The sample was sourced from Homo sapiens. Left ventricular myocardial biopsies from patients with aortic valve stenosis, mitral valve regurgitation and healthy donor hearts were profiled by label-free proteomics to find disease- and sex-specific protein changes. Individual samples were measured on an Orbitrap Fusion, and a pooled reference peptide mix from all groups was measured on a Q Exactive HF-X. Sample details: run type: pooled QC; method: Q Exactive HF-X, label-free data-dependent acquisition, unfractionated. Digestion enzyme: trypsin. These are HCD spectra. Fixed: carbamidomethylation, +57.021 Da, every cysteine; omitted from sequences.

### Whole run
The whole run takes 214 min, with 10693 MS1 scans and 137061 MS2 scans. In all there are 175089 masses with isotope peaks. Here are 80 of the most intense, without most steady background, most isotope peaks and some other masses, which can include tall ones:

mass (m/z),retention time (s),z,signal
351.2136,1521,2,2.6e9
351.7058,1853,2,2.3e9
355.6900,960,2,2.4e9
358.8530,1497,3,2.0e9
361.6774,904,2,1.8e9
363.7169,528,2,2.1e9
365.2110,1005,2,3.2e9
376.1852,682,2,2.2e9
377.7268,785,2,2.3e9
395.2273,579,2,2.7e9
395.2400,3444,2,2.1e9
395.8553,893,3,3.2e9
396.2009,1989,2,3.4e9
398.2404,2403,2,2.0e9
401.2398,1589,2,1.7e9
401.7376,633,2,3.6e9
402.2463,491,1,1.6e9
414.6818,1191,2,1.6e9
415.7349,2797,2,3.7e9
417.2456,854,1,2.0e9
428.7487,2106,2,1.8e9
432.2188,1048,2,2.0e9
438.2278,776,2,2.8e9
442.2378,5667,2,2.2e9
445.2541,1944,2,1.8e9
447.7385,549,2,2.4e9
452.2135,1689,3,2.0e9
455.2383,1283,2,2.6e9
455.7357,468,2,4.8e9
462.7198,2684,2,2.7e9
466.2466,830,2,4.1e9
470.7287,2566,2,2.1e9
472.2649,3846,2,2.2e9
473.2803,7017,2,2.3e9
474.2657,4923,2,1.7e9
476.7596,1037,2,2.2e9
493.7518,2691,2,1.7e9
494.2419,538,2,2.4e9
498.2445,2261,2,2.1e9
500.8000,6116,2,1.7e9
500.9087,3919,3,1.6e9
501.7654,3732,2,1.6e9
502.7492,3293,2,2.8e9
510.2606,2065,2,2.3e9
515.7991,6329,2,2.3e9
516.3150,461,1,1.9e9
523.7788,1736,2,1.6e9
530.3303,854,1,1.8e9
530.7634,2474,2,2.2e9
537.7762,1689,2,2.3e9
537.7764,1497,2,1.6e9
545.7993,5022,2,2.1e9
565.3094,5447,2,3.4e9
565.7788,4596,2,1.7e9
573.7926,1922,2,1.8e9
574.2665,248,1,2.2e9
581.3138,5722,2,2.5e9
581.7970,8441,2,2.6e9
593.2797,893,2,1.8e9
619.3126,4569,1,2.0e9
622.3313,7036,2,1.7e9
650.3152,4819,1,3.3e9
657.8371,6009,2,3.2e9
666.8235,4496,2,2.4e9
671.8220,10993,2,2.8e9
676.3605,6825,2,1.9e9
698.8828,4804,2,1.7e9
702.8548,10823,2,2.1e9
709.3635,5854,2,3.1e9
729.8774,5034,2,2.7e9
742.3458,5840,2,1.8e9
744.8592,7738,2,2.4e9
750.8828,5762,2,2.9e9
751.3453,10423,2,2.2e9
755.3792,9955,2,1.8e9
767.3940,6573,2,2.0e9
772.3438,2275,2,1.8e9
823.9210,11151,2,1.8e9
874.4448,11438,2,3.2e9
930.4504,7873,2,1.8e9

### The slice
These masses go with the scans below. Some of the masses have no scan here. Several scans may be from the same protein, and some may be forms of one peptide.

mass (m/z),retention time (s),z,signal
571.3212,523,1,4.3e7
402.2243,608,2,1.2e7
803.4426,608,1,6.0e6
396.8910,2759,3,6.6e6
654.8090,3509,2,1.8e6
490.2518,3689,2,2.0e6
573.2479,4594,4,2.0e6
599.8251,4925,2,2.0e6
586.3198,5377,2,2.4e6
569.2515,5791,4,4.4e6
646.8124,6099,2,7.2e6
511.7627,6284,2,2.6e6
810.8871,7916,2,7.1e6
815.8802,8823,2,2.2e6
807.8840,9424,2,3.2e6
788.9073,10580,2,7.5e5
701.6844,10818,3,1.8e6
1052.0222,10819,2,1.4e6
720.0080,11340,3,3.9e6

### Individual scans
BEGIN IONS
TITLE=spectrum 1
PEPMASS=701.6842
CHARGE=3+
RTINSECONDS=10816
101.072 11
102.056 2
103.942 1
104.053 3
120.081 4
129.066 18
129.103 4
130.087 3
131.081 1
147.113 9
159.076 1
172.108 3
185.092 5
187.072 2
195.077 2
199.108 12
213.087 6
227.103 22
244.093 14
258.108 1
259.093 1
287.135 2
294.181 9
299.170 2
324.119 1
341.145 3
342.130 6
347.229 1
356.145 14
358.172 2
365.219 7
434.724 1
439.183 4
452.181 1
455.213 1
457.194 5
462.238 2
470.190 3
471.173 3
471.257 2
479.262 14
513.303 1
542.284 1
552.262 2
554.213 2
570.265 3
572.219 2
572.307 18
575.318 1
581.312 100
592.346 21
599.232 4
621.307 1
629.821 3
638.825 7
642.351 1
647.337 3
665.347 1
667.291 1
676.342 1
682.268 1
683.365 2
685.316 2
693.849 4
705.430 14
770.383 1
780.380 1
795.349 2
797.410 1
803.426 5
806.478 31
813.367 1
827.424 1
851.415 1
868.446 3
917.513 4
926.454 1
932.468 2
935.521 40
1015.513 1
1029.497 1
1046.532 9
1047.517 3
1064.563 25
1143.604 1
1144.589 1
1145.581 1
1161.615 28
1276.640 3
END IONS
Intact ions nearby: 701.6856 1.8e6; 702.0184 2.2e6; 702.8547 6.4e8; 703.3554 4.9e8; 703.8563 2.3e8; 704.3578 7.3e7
What it could be: {"SAQALVEQMVNEGVNADSIK": 0.90}
From: Dystrophin (DMD, P11532)
Fragment matches: 101.072 -> imm Q, 147.113 -> y1, 803.426 -> y8, 129.103 -> y1-H2O, 130.087 -> y1-NH3, 647.337 -> y6, 104.053 -> imm M, 341.145 -> b4-NH3, 358.172 -> b4, 102.056 -> imm E, 471.257 -> b5, 932.468 -> y9, 287.135 -> b3, 1145.581 -> y11, 159.076 -> b2, 827.424 -> b8, 131.081 -> a2, 347.229 -> y3

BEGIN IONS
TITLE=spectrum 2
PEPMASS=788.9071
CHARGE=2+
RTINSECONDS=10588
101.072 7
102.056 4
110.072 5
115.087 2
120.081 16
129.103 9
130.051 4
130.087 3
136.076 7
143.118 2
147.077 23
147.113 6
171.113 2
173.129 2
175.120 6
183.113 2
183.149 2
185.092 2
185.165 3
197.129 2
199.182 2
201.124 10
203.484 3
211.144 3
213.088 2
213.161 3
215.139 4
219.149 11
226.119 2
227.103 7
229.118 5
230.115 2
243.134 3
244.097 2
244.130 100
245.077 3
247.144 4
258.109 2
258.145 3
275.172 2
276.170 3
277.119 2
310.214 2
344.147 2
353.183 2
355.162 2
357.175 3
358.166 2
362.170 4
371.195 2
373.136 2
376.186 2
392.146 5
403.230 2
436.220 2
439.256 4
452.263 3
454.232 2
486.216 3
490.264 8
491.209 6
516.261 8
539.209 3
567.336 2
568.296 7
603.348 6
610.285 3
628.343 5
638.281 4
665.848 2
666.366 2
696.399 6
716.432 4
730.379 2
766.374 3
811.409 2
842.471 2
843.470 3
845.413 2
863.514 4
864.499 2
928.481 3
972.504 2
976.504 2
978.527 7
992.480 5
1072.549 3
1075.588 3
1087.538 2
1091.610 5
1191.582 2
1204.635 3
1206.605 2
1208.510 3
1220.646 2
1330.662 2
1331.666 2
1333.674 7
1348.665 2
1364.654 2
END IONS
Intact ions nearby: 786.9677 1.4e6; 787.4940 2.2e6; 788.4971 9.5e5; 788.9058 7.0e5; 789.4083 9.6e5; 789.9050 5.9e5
What it could be: {"ELQTIFDTLPPM(+15.99)R": 0.90}
From: Dystrophin (DMD, P11532)
Fragment matches: 120.081 -> imm F, 516.261 -> y4, 101.072 -> imm Q, 568.296 -> b5-NH3, 175.120 -> y1, 992.480 -> y8, 102.056 -> a1, 215.139 -> a2, 928.481 -> y8-CH4SO, 243.134 -> b2, 452.263 -> y4-CH4SO, 454.232 -> b4-H2O, 845.413 -> y7, 1206.605 -> y10, 730.379 -> y6, 353.183 -> b3-H2O, 371.195 -> b3

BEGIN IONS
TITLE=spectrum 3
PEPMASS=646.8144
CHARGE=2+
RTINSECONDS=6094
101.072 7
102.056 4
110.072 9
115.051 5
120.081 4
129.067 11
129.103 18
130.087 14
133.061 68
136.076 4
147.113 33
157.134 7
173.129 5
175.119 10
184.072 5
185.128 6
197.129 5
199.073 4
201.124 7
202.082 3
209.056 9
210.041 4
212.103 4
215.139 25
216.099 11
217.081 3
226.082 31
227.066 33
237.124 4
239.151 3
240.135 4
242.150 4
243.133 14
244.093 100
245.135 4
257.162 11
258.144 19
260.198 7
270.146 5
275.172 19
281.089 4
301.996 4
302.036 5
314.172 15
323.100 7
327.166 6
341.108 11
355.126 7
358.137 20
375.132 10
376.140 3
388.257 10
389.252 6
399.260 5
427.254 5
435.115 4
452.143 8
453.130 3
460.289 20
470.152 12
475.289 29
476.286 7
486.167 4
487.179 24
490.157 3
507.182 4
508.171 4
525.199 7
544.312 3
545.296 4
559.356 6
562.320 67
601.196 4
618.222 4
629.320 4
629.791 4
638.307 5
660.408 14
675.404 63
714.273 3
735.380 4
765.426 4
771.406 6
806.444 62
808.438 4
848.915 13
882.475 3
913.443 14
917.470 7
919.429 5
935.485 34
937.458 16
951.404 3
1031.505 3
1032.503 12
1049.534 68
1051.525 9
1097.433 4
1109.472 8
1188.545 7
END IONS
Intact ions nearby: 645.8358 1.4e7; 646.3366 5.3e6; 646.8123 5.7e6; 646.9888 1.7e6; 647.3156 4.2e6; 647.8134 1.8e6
What it could be: {"DQNEMLSSLQK": 0.99}
From: Dystrophin (DMD, P11532)
Fragment matches: 244.093 -> b2, 1049.534 -> y9, 562.320 -> y5, 675.404 -> y6, 806.444 -> y7, 935.485 -> y8, 147.113 -> y1, 227.066 -> b2-NH3, 226.082 -> b2-H2O, 475.289 -> y4, 487.179 -> b4, 358.137 -> b3, 275.172 -> y2, 258.144 -> y2-NH3, 129.103 -> y1-H2O, 130.087 -> y1-NH3, 470.152 -> b4-NH3, 1032.503 -> y9-NH3, 257.162 -> y2-H2O, 216.099 -> a2, 341.108 -> b3-NH3, 388.257 -> y3, 375.132 -> int NEM, 201.124 -> int LS, 917.470 -> y8-H2O, 101.072 -> imm Q, 173.129 -> int LS-CO, 102.056 -> imm E, 618.222 -> b5, 242.150 -> int LQ, 601.196 -> b5-NH3, 545.296 -> y5-NH3, 544.312 -> y5-H2O, 714.273 -> b6-NH3

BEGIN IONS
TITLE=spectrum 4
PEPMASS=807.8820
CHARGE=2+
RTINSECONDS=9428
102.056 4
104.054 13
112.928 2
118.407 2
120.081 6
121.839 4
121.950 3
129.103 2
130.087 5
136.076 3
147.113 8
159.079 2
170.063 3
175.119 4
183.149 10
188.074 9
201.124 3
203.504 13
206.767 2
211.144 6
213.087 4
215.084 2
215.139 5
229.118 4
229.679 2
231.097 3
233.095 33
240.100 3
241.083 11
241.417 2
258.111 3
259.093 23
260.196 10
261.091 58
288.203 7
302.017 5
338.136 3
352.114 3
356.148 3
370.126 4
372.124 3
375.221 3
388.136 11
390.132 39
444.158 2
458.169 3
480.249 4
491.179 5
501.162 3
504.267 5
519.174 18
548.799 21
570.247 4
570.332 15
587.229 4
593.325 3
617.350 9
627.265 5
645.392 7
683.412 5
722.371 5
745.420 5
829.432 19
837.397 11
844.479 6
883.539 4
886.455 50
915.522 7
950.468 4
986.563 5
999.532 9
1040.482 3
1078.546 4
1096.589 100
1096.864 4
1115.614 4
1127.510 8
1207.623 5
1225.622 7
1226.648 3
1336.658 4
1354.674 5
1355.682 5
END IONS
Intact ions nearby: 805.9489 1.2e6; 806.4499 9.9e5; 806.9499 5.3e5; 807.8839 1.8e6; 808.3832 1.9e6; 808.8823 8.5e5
What it could be: {"MEEEPLGPDLEDLK": 0.99}
From: Dystrophin (DMD, P11532)
Fragment matches: 1096.589 -> y10, 261.091 -> b2, 886.455 -> y8, 390.132 -> b3, 233.095 -> a2, 259.093 -> int EE, 548.799 -> y10²⁺, 829.432 -> y7, 519.174 -> b4, 104.054 -> imm M, 241.083 -> int EE-H2O, 388.136 -> int EEE, 260.196 -> y2, 183.149 -> int PL-CO, 617.350 -> y5, 999.532 -> y9, 147.113 -> y1, 1225.622 -> y11, 211.144 -> int PL, 491.179 -> a4, 1355.682 -> y12 iso1, 1354.674 -> y12, 1207.623 -> y11-H2O, 504.267 -> y4, 130.087 -> y1-NH3, 1336.658 -> y12-H2O, 370.126 -> int EEE-H2O, 102.056 -> imm E, 229.118 -> int DL, 213.087 -> int PD, 480.249 -> int PLGPD, 201.124 -> int DL-CO, 356.148 -> int EEP, 375.221 -> y3, 372.124 -> b3-H2O, 231.097 -> int EE-CO, 501.162 -> b4-H2O, 338.136 -> int EEP-H2O, 129.103 -> y1-H2O

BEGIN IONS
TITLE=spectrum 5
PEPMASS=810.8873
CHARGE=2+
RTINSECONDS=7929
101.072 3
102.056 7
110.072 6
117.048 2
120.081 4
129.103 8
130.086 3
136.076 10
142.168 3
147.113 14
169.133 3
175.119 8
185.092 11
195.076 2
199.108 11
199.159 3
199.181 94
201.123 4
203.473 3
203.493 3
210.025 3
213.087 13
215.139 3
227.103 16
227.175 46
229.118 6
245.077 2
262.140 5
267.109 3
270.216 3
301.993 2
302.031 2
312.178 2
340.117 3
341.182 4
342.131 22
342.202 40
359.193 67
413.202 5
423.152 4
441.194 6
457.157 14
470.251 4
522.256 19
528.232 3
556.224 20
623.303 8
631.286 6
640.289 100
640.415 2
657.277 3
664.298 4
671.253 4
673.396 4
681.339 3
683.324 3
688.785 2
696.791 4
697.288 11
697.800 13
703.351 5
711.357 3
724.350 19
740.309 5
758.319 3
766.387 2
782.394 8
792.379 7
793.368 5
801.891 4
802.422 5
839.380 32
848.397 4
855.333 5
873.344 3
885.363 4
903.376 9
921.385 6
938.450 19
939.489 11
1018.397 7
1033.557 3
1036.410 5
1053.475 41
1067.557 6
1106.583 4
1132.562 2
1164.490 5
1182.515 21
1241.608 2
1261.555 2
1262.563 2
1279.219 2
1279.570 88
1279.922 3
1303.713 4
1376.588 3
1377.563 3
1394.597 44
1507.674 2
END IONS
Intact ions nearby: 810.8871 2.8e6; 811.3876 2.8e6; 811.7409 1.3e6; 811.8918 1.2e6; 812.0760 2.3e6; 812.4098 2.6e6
What it could be: {"LLDPEDVDTTYPDK": 0.99}
From: Dystrophin (DMD, P11532)
Fragment matches: 640.289 -> y11²⁺, 199.181 -> a2, 1279.570 -> y11, 359.193 -> y3, 227.175 -> b2, 1394.597 -> y12, 1053.475 -> y9, 342.202 -> b3, 839.380 -> y7, 342.131 -> int DPE, 1182.515 -> y10, 556.224 -> int PEDVD, 724.350 -> y6, 522.256 -> y4, 938.450 -> y8, 227.103 -> int PE, 457.157 -> int DPED, 147.113 -> y1, 213.087 -> int DP, 697.800 -> y12²⁺, 199.108 -> int PE-CO, 185.092 -> int DP-CO, 136.076 -> imm Y, 129.103 -> y1-H2O, 623.303 -> y5, 782.394 -> b7, 102.056 -> imm E, 631.286 -> y11-H2O²⁺, 229.118 -> int LD, 262.140 -> y2, 341.182 -> y3-H2O, 201.123 -> int LD-CO, 130.086 -> y1-NH3, 657.277 -> int PEDVDT, 1377.563 -> y12-NH3, 683.324 -> b6, 1376.588 -> y12-H2O, 1507.674 -> y13, 1262.563 -> y11-H2O iso1, 1261.555 -> y11-H2O, 245.077 -> int ED

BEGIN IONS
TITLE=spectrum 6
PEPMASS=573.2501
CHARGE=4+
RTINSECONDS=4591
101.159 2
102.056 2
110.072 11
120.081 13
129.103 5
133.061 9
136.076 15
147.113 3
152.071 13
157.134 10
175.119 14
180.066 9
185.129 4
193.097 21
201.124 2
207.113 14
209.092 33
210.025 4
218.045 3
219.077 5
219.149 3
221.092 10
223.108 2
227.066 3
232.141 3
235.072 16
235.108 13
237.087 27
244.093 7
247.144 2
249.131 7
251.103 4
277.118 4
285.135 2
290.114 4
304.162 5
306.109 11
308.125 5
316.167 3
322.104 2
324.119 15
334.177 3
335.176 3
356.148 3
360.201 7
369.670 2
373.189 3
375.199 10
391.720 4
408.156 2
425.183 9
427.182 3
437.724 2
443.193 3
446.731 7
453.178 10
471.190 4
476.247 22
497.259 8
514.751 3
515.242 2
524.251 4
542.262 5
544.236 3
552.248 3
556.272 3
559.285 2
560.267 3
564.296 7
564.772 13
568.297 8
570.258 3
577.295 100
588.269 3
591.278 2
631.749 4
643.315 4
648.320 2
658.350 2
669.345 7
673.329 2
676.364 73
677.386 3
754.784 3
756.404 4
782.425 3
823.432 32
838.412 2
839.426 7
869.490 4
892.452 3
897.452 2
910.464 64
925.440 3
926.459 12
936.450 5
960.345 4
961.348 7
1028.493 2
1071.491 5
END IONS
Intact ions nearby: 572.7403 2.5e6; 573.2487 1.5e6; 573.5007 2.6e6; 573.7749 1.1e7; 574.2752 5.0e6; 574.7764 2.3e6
What it could be: {"DQFHTHEGYM(+15.99)MDLTAHQGR": 0.90}
From: Dystrophin (DMD, P11532)
Fragment matches: 136.076 -> imm Y, 175.119 -> y1, 120.081 -> imm F, 110.072 -> imm H, 568.297 -> y5, 497.259 -> y4, 360.201 -> y3, 244.093 -> b2, 669.345 -> y6, 249.131 -> y4²⁺, 391.720 -> y7²⁺, 631.749 -> b10²⁺, 335.176 -> y6²⁺, 556.272 -> y10-CH4SO²⁺, 588.269 -> y10²⁺, 754.784 -> b12²⁺, 514.751 -> y9²⁺, 227.066 -> b2-NH3, 782.425 -> y7, 232.141 -> y2, 897.452 -> y8, 102.056 -> imm E, 1028.493 -> y9

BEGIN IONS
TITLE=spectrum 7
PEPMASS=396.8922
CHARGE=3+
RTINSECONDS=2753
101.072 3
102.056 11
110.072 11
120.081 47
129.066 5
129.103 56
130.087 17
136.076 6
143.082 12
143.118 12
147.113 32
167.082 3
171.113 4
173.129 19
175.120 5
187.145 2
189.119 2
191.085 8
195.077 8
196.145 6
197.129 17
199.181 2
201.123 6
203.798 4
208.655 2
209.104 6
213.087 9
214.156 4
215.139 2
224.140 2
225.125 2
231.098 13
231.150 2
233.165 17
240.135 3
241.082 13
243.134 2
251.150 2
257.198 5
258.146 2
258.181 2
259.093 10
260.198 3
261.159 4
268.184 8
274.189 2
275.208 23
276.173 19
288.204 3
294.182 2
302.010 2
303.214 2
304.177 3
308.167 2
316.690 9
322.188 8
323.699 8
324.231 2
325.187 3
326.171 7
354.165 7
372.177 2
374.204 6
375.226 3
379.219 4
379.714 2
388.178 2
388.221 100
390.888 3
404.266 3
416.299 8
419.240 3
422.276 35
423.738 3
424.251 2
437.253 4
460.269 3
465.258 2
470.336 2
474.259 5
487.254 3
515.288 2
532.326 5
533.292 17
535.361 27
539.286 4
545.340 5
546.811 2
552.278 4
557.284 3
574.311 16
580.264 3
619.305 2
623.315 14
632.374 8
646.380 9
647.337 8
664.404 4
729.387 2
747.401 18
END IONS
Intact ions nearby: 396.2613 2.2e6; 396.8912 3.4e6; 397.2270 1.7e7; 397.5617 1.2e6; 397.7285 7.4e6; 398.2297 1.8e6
What it could be: {"QITVDSEIRK": 0.99}
From: Dystrophin (DMD, P11532)
Fragment matches: 129.103 -> y1-H2O, 147.113 -> y1, 747.401 -> y6, 130.087 -> y1-NH3, 102.056 -> imm E, 316.690 -> y5²⁺, 416.299 -> y3, 632.374 -> y5, 326.171 -> b3-NH3, 374.204 -> y6²⁺, 474.259 -> y8²⁺, 545.340 -> y4, 539.286 -> b5-H2O, 214.156 -> a2, 390.888 -> p-H2O³⁺, 423.738 -> y7²⁺, 325.187 -> b3-H2O, 101.072 -> a1, 303.214 -> y2, 729.387 -> y6-H2O, 224.140 -> b2-H2O, 465.258 -> y8-H2O²⁺, 225.125 -> b2-NH3, 208.655 -> y3²⁺
Likely also present: HAIPIIK, 2+, precursor 396.26. Ions: 209.104 -> b2, 260.198 -> y2, 322.188 -> b3, 419.240 -> b4, 470.336 -> y4, 532.326 -> b5

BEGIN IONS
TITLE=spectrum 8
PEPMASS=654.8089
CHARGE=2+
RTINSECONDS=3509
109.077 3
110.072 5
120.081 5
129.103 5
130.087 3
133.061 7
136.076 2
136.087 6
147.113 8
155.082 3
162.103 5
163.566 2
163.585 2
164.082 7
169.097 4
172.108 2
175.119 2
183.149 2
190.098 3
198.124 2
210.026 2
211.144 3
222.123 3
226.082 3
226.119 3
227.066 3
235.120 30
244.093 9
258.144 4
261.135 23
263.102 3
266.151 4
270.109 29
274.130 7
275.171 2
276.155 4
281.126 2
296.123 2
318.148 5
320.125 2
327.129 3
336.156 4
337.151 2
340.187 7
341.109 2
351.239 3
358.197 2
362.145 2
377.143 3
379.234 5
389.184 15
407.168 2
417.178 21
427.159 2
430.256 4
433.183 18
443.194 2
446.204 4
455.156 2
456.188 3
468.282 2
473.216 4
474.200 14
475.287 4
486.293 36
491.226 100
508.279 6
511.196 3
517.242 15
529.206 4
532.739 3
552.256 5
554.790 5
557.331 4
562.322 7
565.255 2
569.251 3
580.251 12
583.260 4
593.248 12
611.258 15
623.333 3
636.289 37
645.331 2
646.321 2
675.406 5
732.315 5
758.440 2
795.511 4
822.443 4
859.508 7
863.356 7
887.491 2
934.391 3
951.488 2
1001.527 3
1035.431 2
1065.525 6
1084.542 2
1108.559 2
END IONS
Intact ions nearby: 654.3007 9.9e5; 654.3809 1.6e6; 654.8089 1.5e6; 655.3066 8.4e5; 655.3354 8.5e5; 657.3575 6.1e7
Compared with scan 3, the neutral mass is about 15.99 Da heavier. The peaks in common include that scan's b2, y1, y2, y4, y5 and y6. Moved by the same mass: scan 3's y7 to 822.443, y8 to 951.488, y9 to 1065.525.
What it could be: {"DQNEM(+15.99)LSSLQK": 0.90}
From: Dystrophin (DMD, P11532)
Fragment matches: 244.093 -> b2, 147.113 -> y1, 562.322 -> y5, 1065.525 -> y9, 129.103 -> y1-H2O, 675.406 -> y6, 822.443 -> y7, 475.287 -> y4, 258.144 -> y2-NH3, 1001.527 -> y9-CH4SO, 227.066 -> b2-NH3, 226.082 -> b2-H2O, 130.087 -> y1-NH3, 951.488 -> y8, 275.171 -> y2, 887.491 -> y8-CH4SO, 341.109 -> b3-NH3, 758.440 -> y7-CH4SO

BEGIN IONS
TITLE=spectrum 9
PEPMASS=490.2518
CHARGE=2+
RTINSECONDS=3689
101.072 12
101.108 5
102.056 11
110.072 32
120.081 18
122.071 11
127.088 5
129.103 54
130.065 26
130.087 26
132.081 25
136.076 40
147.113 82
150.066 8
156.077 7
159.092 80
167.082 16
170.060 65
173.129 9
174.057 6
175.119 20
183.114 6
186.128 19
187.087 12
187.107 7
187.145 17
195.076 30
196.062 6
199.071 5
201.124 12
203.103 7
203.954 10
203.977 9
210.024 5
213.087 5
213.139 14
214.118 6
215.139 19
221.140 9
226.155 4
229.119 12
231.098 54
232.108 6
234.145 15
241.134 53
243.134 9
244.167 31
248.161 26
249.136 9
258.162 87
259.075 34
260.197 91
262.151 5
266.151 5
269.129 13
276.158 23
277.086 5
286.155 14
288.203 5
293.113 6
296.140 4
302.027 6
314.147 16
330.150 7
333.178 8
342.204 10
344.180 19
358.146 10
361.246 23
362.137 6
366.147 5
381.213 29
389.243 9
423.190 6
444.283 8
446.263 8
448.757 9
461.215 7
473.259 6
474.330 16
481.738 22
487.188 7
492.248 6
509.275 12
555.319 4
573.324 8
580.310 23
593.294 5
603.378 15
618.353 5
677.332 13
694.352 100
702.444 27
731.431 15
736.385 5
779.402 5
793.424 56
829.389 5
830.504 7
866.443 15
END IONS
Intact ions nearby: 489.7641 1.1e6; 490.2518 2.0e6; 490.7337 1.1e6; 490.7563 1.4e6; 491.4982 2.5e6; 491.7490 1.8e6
What it could be: {"WVNAQFSK": 0.99}
From: Dystrophin (DMD, P11532)
Fragment matches: 694.352 -> y6, 258.162 -> a2, 147.113 -> y1, 159.092 -> imm W, 793.424 -> y7, 129.103 -> y1-H2O, 381.213 -> y3, 130.087 -> y1-NH3, 580.310 -> y5, 481.738 -> p-NH3²⁺, 120.081 -> imm F, 314.147 -> int NAQ, 234.145 -> y2, 286.155 -> b2, 677.332 -> y6-NH3, 509.275 -> y4, 101.072 -> imm Q, 461.215 -> int NAQF, 492.248 -> y4-NH3, 101.108 -> imm K

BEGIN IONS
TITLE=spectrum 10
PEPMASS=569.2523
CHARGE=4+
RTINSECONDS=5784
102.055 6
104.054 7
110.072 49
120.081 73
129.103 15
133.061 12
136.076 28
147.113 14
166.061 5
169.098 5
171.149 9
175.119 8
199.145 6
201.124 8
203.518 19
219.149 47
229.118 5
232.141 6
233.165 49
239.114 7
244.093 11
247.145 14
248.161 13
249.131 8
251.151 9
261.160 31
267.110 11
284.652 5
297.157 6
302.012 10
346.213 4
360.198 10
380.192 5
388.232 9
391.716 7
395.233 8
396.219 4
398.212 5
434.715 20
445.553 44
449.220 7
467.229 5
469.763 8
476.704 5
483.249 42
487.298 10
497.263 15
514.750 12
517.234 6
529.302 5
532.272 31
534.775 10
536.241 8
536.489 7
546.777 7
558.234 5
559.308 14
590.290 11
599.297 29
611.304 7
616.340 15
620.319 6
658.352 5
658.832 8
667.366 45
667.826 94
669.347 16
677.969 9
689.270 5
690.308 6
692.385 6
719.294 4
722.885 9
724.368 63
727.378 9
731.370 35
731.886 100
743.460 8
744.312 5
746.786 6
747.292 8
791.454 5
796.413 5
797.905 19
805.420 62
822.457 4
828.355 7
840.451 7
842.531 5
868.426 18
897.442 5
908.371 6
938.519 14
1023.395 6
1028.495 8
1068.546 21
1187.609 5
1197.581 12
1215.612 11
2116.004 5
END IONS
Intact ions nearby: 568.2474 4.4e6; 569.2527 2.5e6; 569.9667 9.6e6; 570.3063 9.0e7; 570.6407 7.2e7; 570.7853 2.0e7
Relative to scan 6, this peptide measures about 15.99 Da lighter. The peaks in common include that scan's y3, y4, y4²⁺, y6, y7²⁺, y8, y9 and y9²⁺. Shifted by that mass, divided by the ion's charge: that scan's b12²⁺ to 746.786.
What it could be: {"DQFHTHEGYMMDLTAHQGR": 0.99}
From: Dystrophin (DMD, P11532)
Fragment matches: 120.081 -> imm F, 110.072 -> imm H, 136.076 -> imm Y, 669.347 -> y6, 497.263 -> y4, 514.750 -> y9²⁺, 244.093 -> b2, 360.198 -> y3, 249.131 -> y4²⁺, 747.292 -> b12²⁺ iso1, 175.119 -> y1, 1028.495 -> y9, 391.716 -> y7²⁺, 104.054 -> imm M, 102.055 -> imm E, 232.141 -> y2, 690.308 -> y12²⁺, 746.786 -> b12²⁺, 897.442 -> y8, 284.652 -> y5²⁺, 689.270 -> b11²⁺, 476.704 -> b8²⁺, 558.234 -> b9²⁺

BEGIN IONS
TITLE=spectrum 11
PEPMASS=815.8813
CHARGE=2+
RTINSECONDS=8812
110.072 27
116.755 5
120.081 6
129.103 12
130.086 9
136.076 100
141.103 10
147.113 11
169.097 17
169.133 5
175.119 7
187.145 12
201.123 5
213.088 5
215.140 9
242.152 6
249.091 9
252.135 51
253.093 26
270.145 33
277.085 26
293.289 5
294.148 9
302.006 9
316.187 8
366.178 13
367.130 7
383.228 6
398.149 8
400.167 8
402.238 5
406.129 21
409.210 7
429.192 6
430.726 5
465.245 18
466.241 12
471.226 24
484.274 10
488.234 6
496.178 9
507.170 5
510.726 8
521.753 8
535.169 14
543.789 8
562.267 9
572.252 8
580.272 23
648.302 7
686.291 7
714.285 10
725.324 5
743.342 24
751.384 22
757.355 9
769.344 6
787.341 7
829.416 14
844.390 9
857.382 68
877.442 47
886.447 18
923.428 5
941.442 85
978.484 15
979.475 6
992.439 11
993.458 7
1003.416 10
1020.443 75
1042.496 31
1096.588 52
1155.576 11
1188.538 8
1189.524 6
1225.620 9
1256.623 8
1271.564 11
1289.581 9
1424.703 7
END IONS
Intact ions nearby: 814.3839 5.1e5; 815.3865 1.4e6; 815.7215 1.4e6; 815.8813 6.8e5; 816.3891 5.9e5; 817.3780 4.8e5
Compared with scan 4, the neutral mass is about 16.00 Da heavier. Recurring here: that scan's y1, y7, y8, y10 and y11. Shifted by that mass: scan 4's b2 to 277.085, b3 to 406.129, b4 to 535.169.
What it could be: {"M(+15.99)EEEPLGPDLEDLK": 0.90}
From: Dystrophin (DMD, P11532)
Fragment matches: 1096.588 -> y10, 277.085 -> b2, 406.129 -> b3, 886.447 -> y8, 535.169 -> b4, 829.416 -> y7, 129.103 -> y1-H2O, 147.113 -> y1, 249.091 -> a2, 130.086 -> y1-NH3, 1225.620 -> y11, 213.088 -> b2-CH4SO

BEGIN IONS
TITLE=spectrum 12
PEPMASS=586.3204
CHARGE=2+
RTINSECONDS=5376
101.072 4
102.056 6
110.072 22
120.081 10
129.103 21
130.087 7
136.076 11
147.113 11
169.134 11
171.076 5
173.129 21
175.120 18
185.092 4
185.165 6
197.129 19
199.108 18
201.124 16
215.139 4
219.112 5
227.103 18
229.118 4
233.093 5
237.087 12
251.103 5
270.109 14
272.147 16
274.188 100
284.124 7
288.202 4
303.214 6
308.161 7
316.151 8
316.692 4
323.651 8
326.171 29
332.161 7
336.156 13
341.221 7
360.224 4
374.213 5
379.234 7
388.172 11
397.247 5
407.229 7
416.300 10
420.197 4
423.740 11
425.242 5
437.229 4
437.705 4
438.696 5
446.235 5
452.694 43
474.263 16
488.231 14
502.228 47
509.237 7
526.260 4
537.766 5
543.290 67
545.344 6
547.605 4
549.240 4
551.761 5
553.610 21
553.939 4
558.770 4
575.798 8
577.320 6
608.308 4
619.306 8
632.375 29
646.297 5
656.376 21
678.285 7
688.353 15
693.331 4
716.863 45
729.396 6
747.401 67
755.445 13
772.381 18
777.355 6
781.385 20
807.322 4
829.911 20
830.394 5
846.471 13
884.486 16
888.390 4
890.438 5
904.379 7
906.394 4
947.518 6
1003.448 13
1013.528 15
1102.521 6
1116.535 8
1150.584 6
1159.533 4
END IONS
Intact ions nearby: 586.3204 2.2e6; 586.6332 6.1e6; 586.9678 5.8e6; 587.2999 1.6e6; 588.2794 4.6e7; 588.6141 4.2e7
Relative to scan 7, the neutral mass is about 17.03 Da lighter. Shared peaks include scan 7's y2, y3, y4, y5, y5²⁺, y6, y7²⁺ and y8²⁺.
What it could be: {"(-17.03)-QITVDSEIRK": 0.99}
From: Dystrophin (DMD, P11532)
Fragment matches: 747.401 -> y6, 326.171 -> b3, 632.375 -> y5, 129.103 -> y1-H2O, 197.129 -> a2, 474.263 -> y8²⁺, 846.471 -> y7, 423.740 -> y7²⁺, 147.113 -> y1, 416.300 -> y3, 316.151 -> int TVD, 407.229 -> b4-H2O, 308.161 -> b3-H2O, 130.087 -> y1-NH3, 729.396 -> y6-H2O, 577.320 -> p-H2O²⁺, 947.518 -> y8, 303.214 -> y2, 102.056 -> imm E, 545.344 -> y4, 397.247 -> a4, 425.242 -> b4, 101.072 -> imm Q, 316.692 -> y5²⁺
Likely also present: VPEGPGAHEEVLPGDVR, 3+, precursor 586.63. Ions: 175.120 -> y1, 274.188 -> y2, 446.235 -> y4, 543.290 -> y5, 608.308 -> b7, 656.376 -> y6, 755.445 -> y7, 884.486 -> y8, 1003.448 -> b10, 1013.528 -> y9, 1102.521 -> b11, 1150.584 -> y10

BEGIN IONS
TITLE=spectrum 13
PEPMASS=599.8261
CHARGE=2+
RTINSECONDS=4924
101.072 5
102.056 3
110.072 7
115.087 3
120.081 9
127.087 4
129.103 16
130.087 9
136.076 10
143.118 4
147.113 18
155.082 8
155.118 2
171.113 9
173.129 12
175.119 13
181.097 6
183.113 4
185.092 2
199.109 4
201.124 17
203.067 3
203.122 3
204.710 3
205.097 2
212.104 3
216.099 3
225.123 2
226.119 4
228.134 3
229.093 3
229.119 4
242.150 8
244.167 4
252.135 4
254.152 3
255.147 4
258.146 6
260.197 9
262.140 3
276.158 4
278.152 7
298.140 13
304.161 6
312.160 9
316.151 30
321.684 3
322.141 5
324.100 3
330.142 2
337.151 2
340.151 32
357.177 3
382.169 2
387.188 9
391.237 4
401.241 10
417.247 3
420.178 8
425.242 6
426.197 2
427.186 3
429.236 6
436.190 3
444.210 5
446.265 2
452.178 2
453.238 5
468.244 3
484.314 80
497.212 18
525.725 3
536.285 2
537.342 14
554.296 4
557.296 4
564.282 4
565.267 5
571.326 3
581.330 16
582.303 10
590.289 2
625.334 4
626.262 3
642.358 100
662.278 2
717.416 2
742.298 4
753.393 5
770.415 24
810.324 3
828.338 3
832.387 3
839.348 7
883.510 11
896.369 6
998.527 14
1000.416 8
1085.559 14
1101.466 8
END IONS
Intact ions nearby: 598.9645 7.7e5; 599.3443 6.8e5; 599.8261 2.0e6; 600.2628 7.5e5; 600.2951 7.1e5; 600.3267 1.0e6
What it could be: {"LSDLQPQIER": 0.99}
From: Dystrophin (DMD, P11532)
Fragment matches: 642.358 -> y5, 316.151 -> b3, 770.415 -> y6, 201.124 -> b2, 998.527 -> y8, 1085.559 -> y9, 298.140 -> b3-H2O, 175.119 -> y1, 173.129 -> a2, 883.510 -> y7, 401.241 -> a4, 429.236 -> b4, 304.161 -> y2, 753.393 -> y6-NH3, 101.072 -> imm Q, 444.210 -> int SDLQ, 625.334 -> y5-NH3, 557.296 -> b5, 183.113 -> b2-H2O, 468.244 -> int PQIE, 417.247 -> y3, 357.177 -> int DLQ, 321.684 -> y5²⁺, 102.056 -> imm E

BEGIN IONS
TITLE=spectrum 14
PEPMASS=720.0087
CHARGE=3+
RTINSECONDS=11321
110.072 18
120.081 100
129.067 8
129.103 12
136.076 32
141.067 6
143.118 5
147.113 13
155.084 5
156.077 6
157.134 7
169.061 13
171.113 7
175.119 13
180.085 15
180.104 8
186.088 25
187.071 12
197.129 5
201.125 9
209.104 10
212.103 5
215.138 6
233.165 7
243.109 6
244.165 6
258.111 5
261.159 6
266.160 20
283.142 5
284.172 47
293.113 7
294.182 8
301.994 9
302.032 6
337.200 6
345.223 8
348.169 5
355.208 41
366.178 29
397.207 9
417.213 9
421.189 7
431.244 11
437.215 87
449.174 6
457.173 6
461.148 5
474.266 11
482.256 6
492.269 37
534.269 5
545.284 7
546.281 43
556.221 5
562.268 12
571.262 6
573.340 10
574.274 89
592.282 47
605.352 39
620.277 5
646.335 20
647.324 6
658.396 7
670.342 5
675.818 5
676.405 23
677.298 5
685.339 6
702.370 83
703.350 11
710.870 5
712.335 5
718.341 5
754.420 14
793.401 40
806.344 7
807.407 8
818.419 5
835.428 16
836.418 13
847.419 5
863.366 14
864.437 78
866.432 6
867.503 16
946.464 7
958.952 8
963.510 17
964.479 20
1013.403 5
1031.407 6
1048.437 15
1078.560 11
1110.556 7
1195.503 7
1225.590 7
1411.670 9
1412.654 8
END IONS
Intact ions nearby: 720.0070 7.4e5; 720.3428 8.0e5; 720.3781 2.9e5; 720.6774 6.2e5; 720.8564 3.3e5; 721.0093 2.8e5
What it could be: {"GQGPM(+15.99)FLDADFVAFTNHFK": 0.99}
From: Dystrophin (DMD, P11532)
Fragment matches: 120.081 -> imm F, 864.437 -> y7, 793.401 -> y6, 186.088 -> b2, 646.335 -> y5, 110.072 -> imm H, 963.510 -> y8, 1048.437 -> b10, 836.418 -> y14²⁺, 147.113 -> y1, 169.061 -> b2-NH3, 129.103 -> y1-H2O, 431.244 -> y3, 1411.670 -> y12, 397.207 -> y6²⁺, 294.182 -> y2, 1110.556 -> y9, 545.284 -> y4, 946.464 -> y8-NH3, 1195.503 -> b11, 1225.590 -> y10, 243.109 -> b3, 1031.407 -> b10-NH3, 482.256 -> y8²⁺, 847.419 -> y7-NH3, 620.277 -> int PM(+15.99)FLD, 283.142 -> int QGP

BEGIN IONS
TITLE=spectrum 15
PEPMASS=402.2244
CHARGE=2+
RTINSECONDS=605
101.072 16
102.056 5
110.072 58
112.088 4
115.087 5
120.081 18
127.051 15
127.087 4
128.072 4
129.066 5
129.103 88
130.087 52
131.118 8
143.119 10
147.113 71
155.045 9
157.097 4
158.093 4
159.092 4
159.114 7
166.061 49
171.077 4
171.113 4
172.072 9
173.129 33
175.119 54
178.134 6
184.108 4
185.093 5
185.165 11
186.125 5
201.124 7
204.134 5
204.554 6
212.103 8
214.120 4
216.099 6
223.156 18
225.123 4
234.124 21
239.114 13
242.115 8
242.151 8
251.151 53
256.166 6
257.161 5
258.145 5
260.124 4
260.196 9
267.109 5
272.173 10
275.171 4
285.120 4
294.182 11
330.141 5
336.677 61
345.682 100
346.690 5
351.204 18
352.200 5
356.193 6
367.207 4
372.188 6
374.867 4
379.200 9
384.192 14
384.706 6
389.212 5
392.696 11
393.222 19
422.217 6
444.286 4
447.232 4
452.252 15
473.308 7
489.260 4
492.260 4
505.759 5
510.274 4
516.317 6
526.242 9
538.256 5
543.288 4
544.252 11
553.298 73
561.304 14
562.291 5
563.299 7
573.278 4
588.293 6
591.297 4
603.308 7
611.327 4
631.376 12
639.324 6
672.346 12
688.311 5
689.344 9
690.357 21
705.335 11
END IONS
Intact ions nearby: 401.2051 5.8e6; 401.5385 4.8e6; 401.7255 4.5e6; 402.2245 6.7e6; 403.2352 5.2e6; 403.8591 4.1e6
What it could be: {"IHTTGFK": 0.99}
From: Dystrophin (DMD, P11532)
Fragment matches: 345.682 -> y6²⁺, 129.103 -> y1-H2O, 553.298 -> y5, 147.113 -> y1, 336.677 -> y6-H2O²⁺, 110.072 -> imm H, 251.151 -> b2, 130.087 -> y1-NH3, 690.357 -> y6, 393.222 -> p-H2O²⁺, 351.204 -> y3, 120.081 -> imm F, 223.156 -> a2, 452.252 -> y4, 239.114 -> int HT, 672.346 -> y6-H2O, 294.182 -> y2, 242.115 -> int TTG-H2O, 639.324 -> b6-H2O, 352.200 -> b3, 260.124 -> int TTG, 492.260 -> b5-H2O, 510.274 -> b5

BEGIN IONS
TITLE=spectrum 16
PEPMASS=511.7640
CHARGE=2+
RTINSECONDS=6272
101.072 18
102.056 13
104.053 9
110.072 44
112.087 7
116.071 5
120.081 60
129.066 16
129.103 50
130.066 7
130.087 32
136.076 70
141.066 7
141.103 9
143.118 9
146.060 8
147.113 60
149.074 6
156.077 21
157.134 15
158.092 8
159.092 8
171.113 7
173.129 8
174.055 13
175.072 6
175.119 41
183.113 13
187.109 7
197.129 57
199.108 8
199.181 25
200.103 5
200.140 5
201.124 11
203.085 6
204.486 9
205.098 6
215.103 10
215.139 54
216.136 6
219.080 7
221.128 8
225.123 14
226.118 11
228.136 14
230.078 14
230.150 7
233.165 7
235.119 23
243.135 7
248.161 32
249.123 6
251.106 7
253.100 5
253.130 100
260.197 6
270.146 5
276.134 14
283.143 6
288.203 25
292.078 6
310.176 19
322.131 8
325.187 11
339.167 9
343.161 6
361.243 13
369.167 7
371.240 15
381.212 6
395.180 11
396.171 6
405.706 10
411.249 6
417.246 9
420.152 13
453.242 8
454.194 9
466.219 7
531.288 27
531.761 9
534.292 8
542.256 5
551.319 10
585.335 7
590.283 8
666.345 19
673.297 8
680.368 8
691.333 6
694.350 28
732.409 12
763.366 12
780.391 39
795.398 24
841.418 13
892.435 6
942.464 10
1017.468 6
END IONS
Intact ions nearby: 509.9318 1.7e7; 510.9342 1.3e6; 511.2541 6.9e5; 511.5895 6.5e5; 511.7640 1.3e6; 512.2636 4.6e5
What it could be: {"ELNDW(+3.99)LTK": 0.90}
From: Dystrophin (DMD, P11532)
Fragment matches: 147.113 -> y1, 215.139 -> a2, 129.103 -> y1-H2O, 780.391 -> y6, 130.087 -> y1-NH3, 248.161 -> y2, 666.345 -> y5, 225.123 -> b2-H2O, 102.056 -> a1, 420.152 -> int NDW(+3.99), 361.243 -> y3, 763.366 -> y6-NH3, 551.319 -> y4, 339.167 -> b3-H2O, 454.194 -> b4-H2O, 534.292 -> y4-NH3, 159.092 -> imm W, 230.150 -> y2-H2O, 243.135 -> b2, 343.161 -> int LND

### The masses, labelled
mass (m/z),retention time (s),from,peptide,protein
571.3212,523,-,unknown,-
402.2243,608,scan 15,IHTTGFK,DMD
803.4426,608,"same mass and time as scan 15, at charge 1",IHTTGFK,DMD
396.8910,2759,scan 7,QITVDSEIRK,DMD
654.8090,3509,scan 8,DQNEM(+15.99)LSSLQK,DMD
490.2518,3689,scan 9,WVNAQFSK,DMD
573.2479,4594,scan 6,DQFHTHEGYM(+15.99)MDLTAHQGR,DMD
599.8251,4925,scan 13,LSDLQPQIER,DMD
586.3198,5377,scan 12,(-17.03)-QITVDSEIRK,DMD
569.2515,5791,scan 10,DQFHTHEGYMMDLTAHQGR,DMD
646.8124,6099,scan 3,DQNEMLSSLQK,DMD
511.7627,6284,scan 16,ELNDW(+3.99)LTK,DMD
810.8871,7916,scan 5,LLDPEDVDTTYPDK,DMD
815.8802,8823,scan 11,M(+15.99)EEEPLGPDLEDLK,DMD
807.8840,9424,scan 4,MEEEPLGPDLEDLK,DMD
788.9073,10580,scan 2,ELQTIFDTLPPM(+15.99)R,DMD
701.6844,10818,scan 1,SAQALVEQMVNEGVNADSIK,DMD
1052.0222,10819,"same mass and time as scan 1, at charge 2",SAQALVEQMVNEGVNADSIK,DMD
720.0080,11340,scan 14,GQGPM(+15.99)FLDADFVAFTNHFK,DMD

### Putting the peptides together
- Scans 1, 2, 3, 4, 5, 6, 7, 8, 9, 10, 11, 12, 13, 14, 15 and 16: 12 peptides of Dystrophin (DMD, P11532). These scans cover residues 24-31, 212-225, 377-395, 459-466, 474-487, 585-602, 713-722, 783-802, 880-889, 901-919 and 931-943 of its 3685 residues.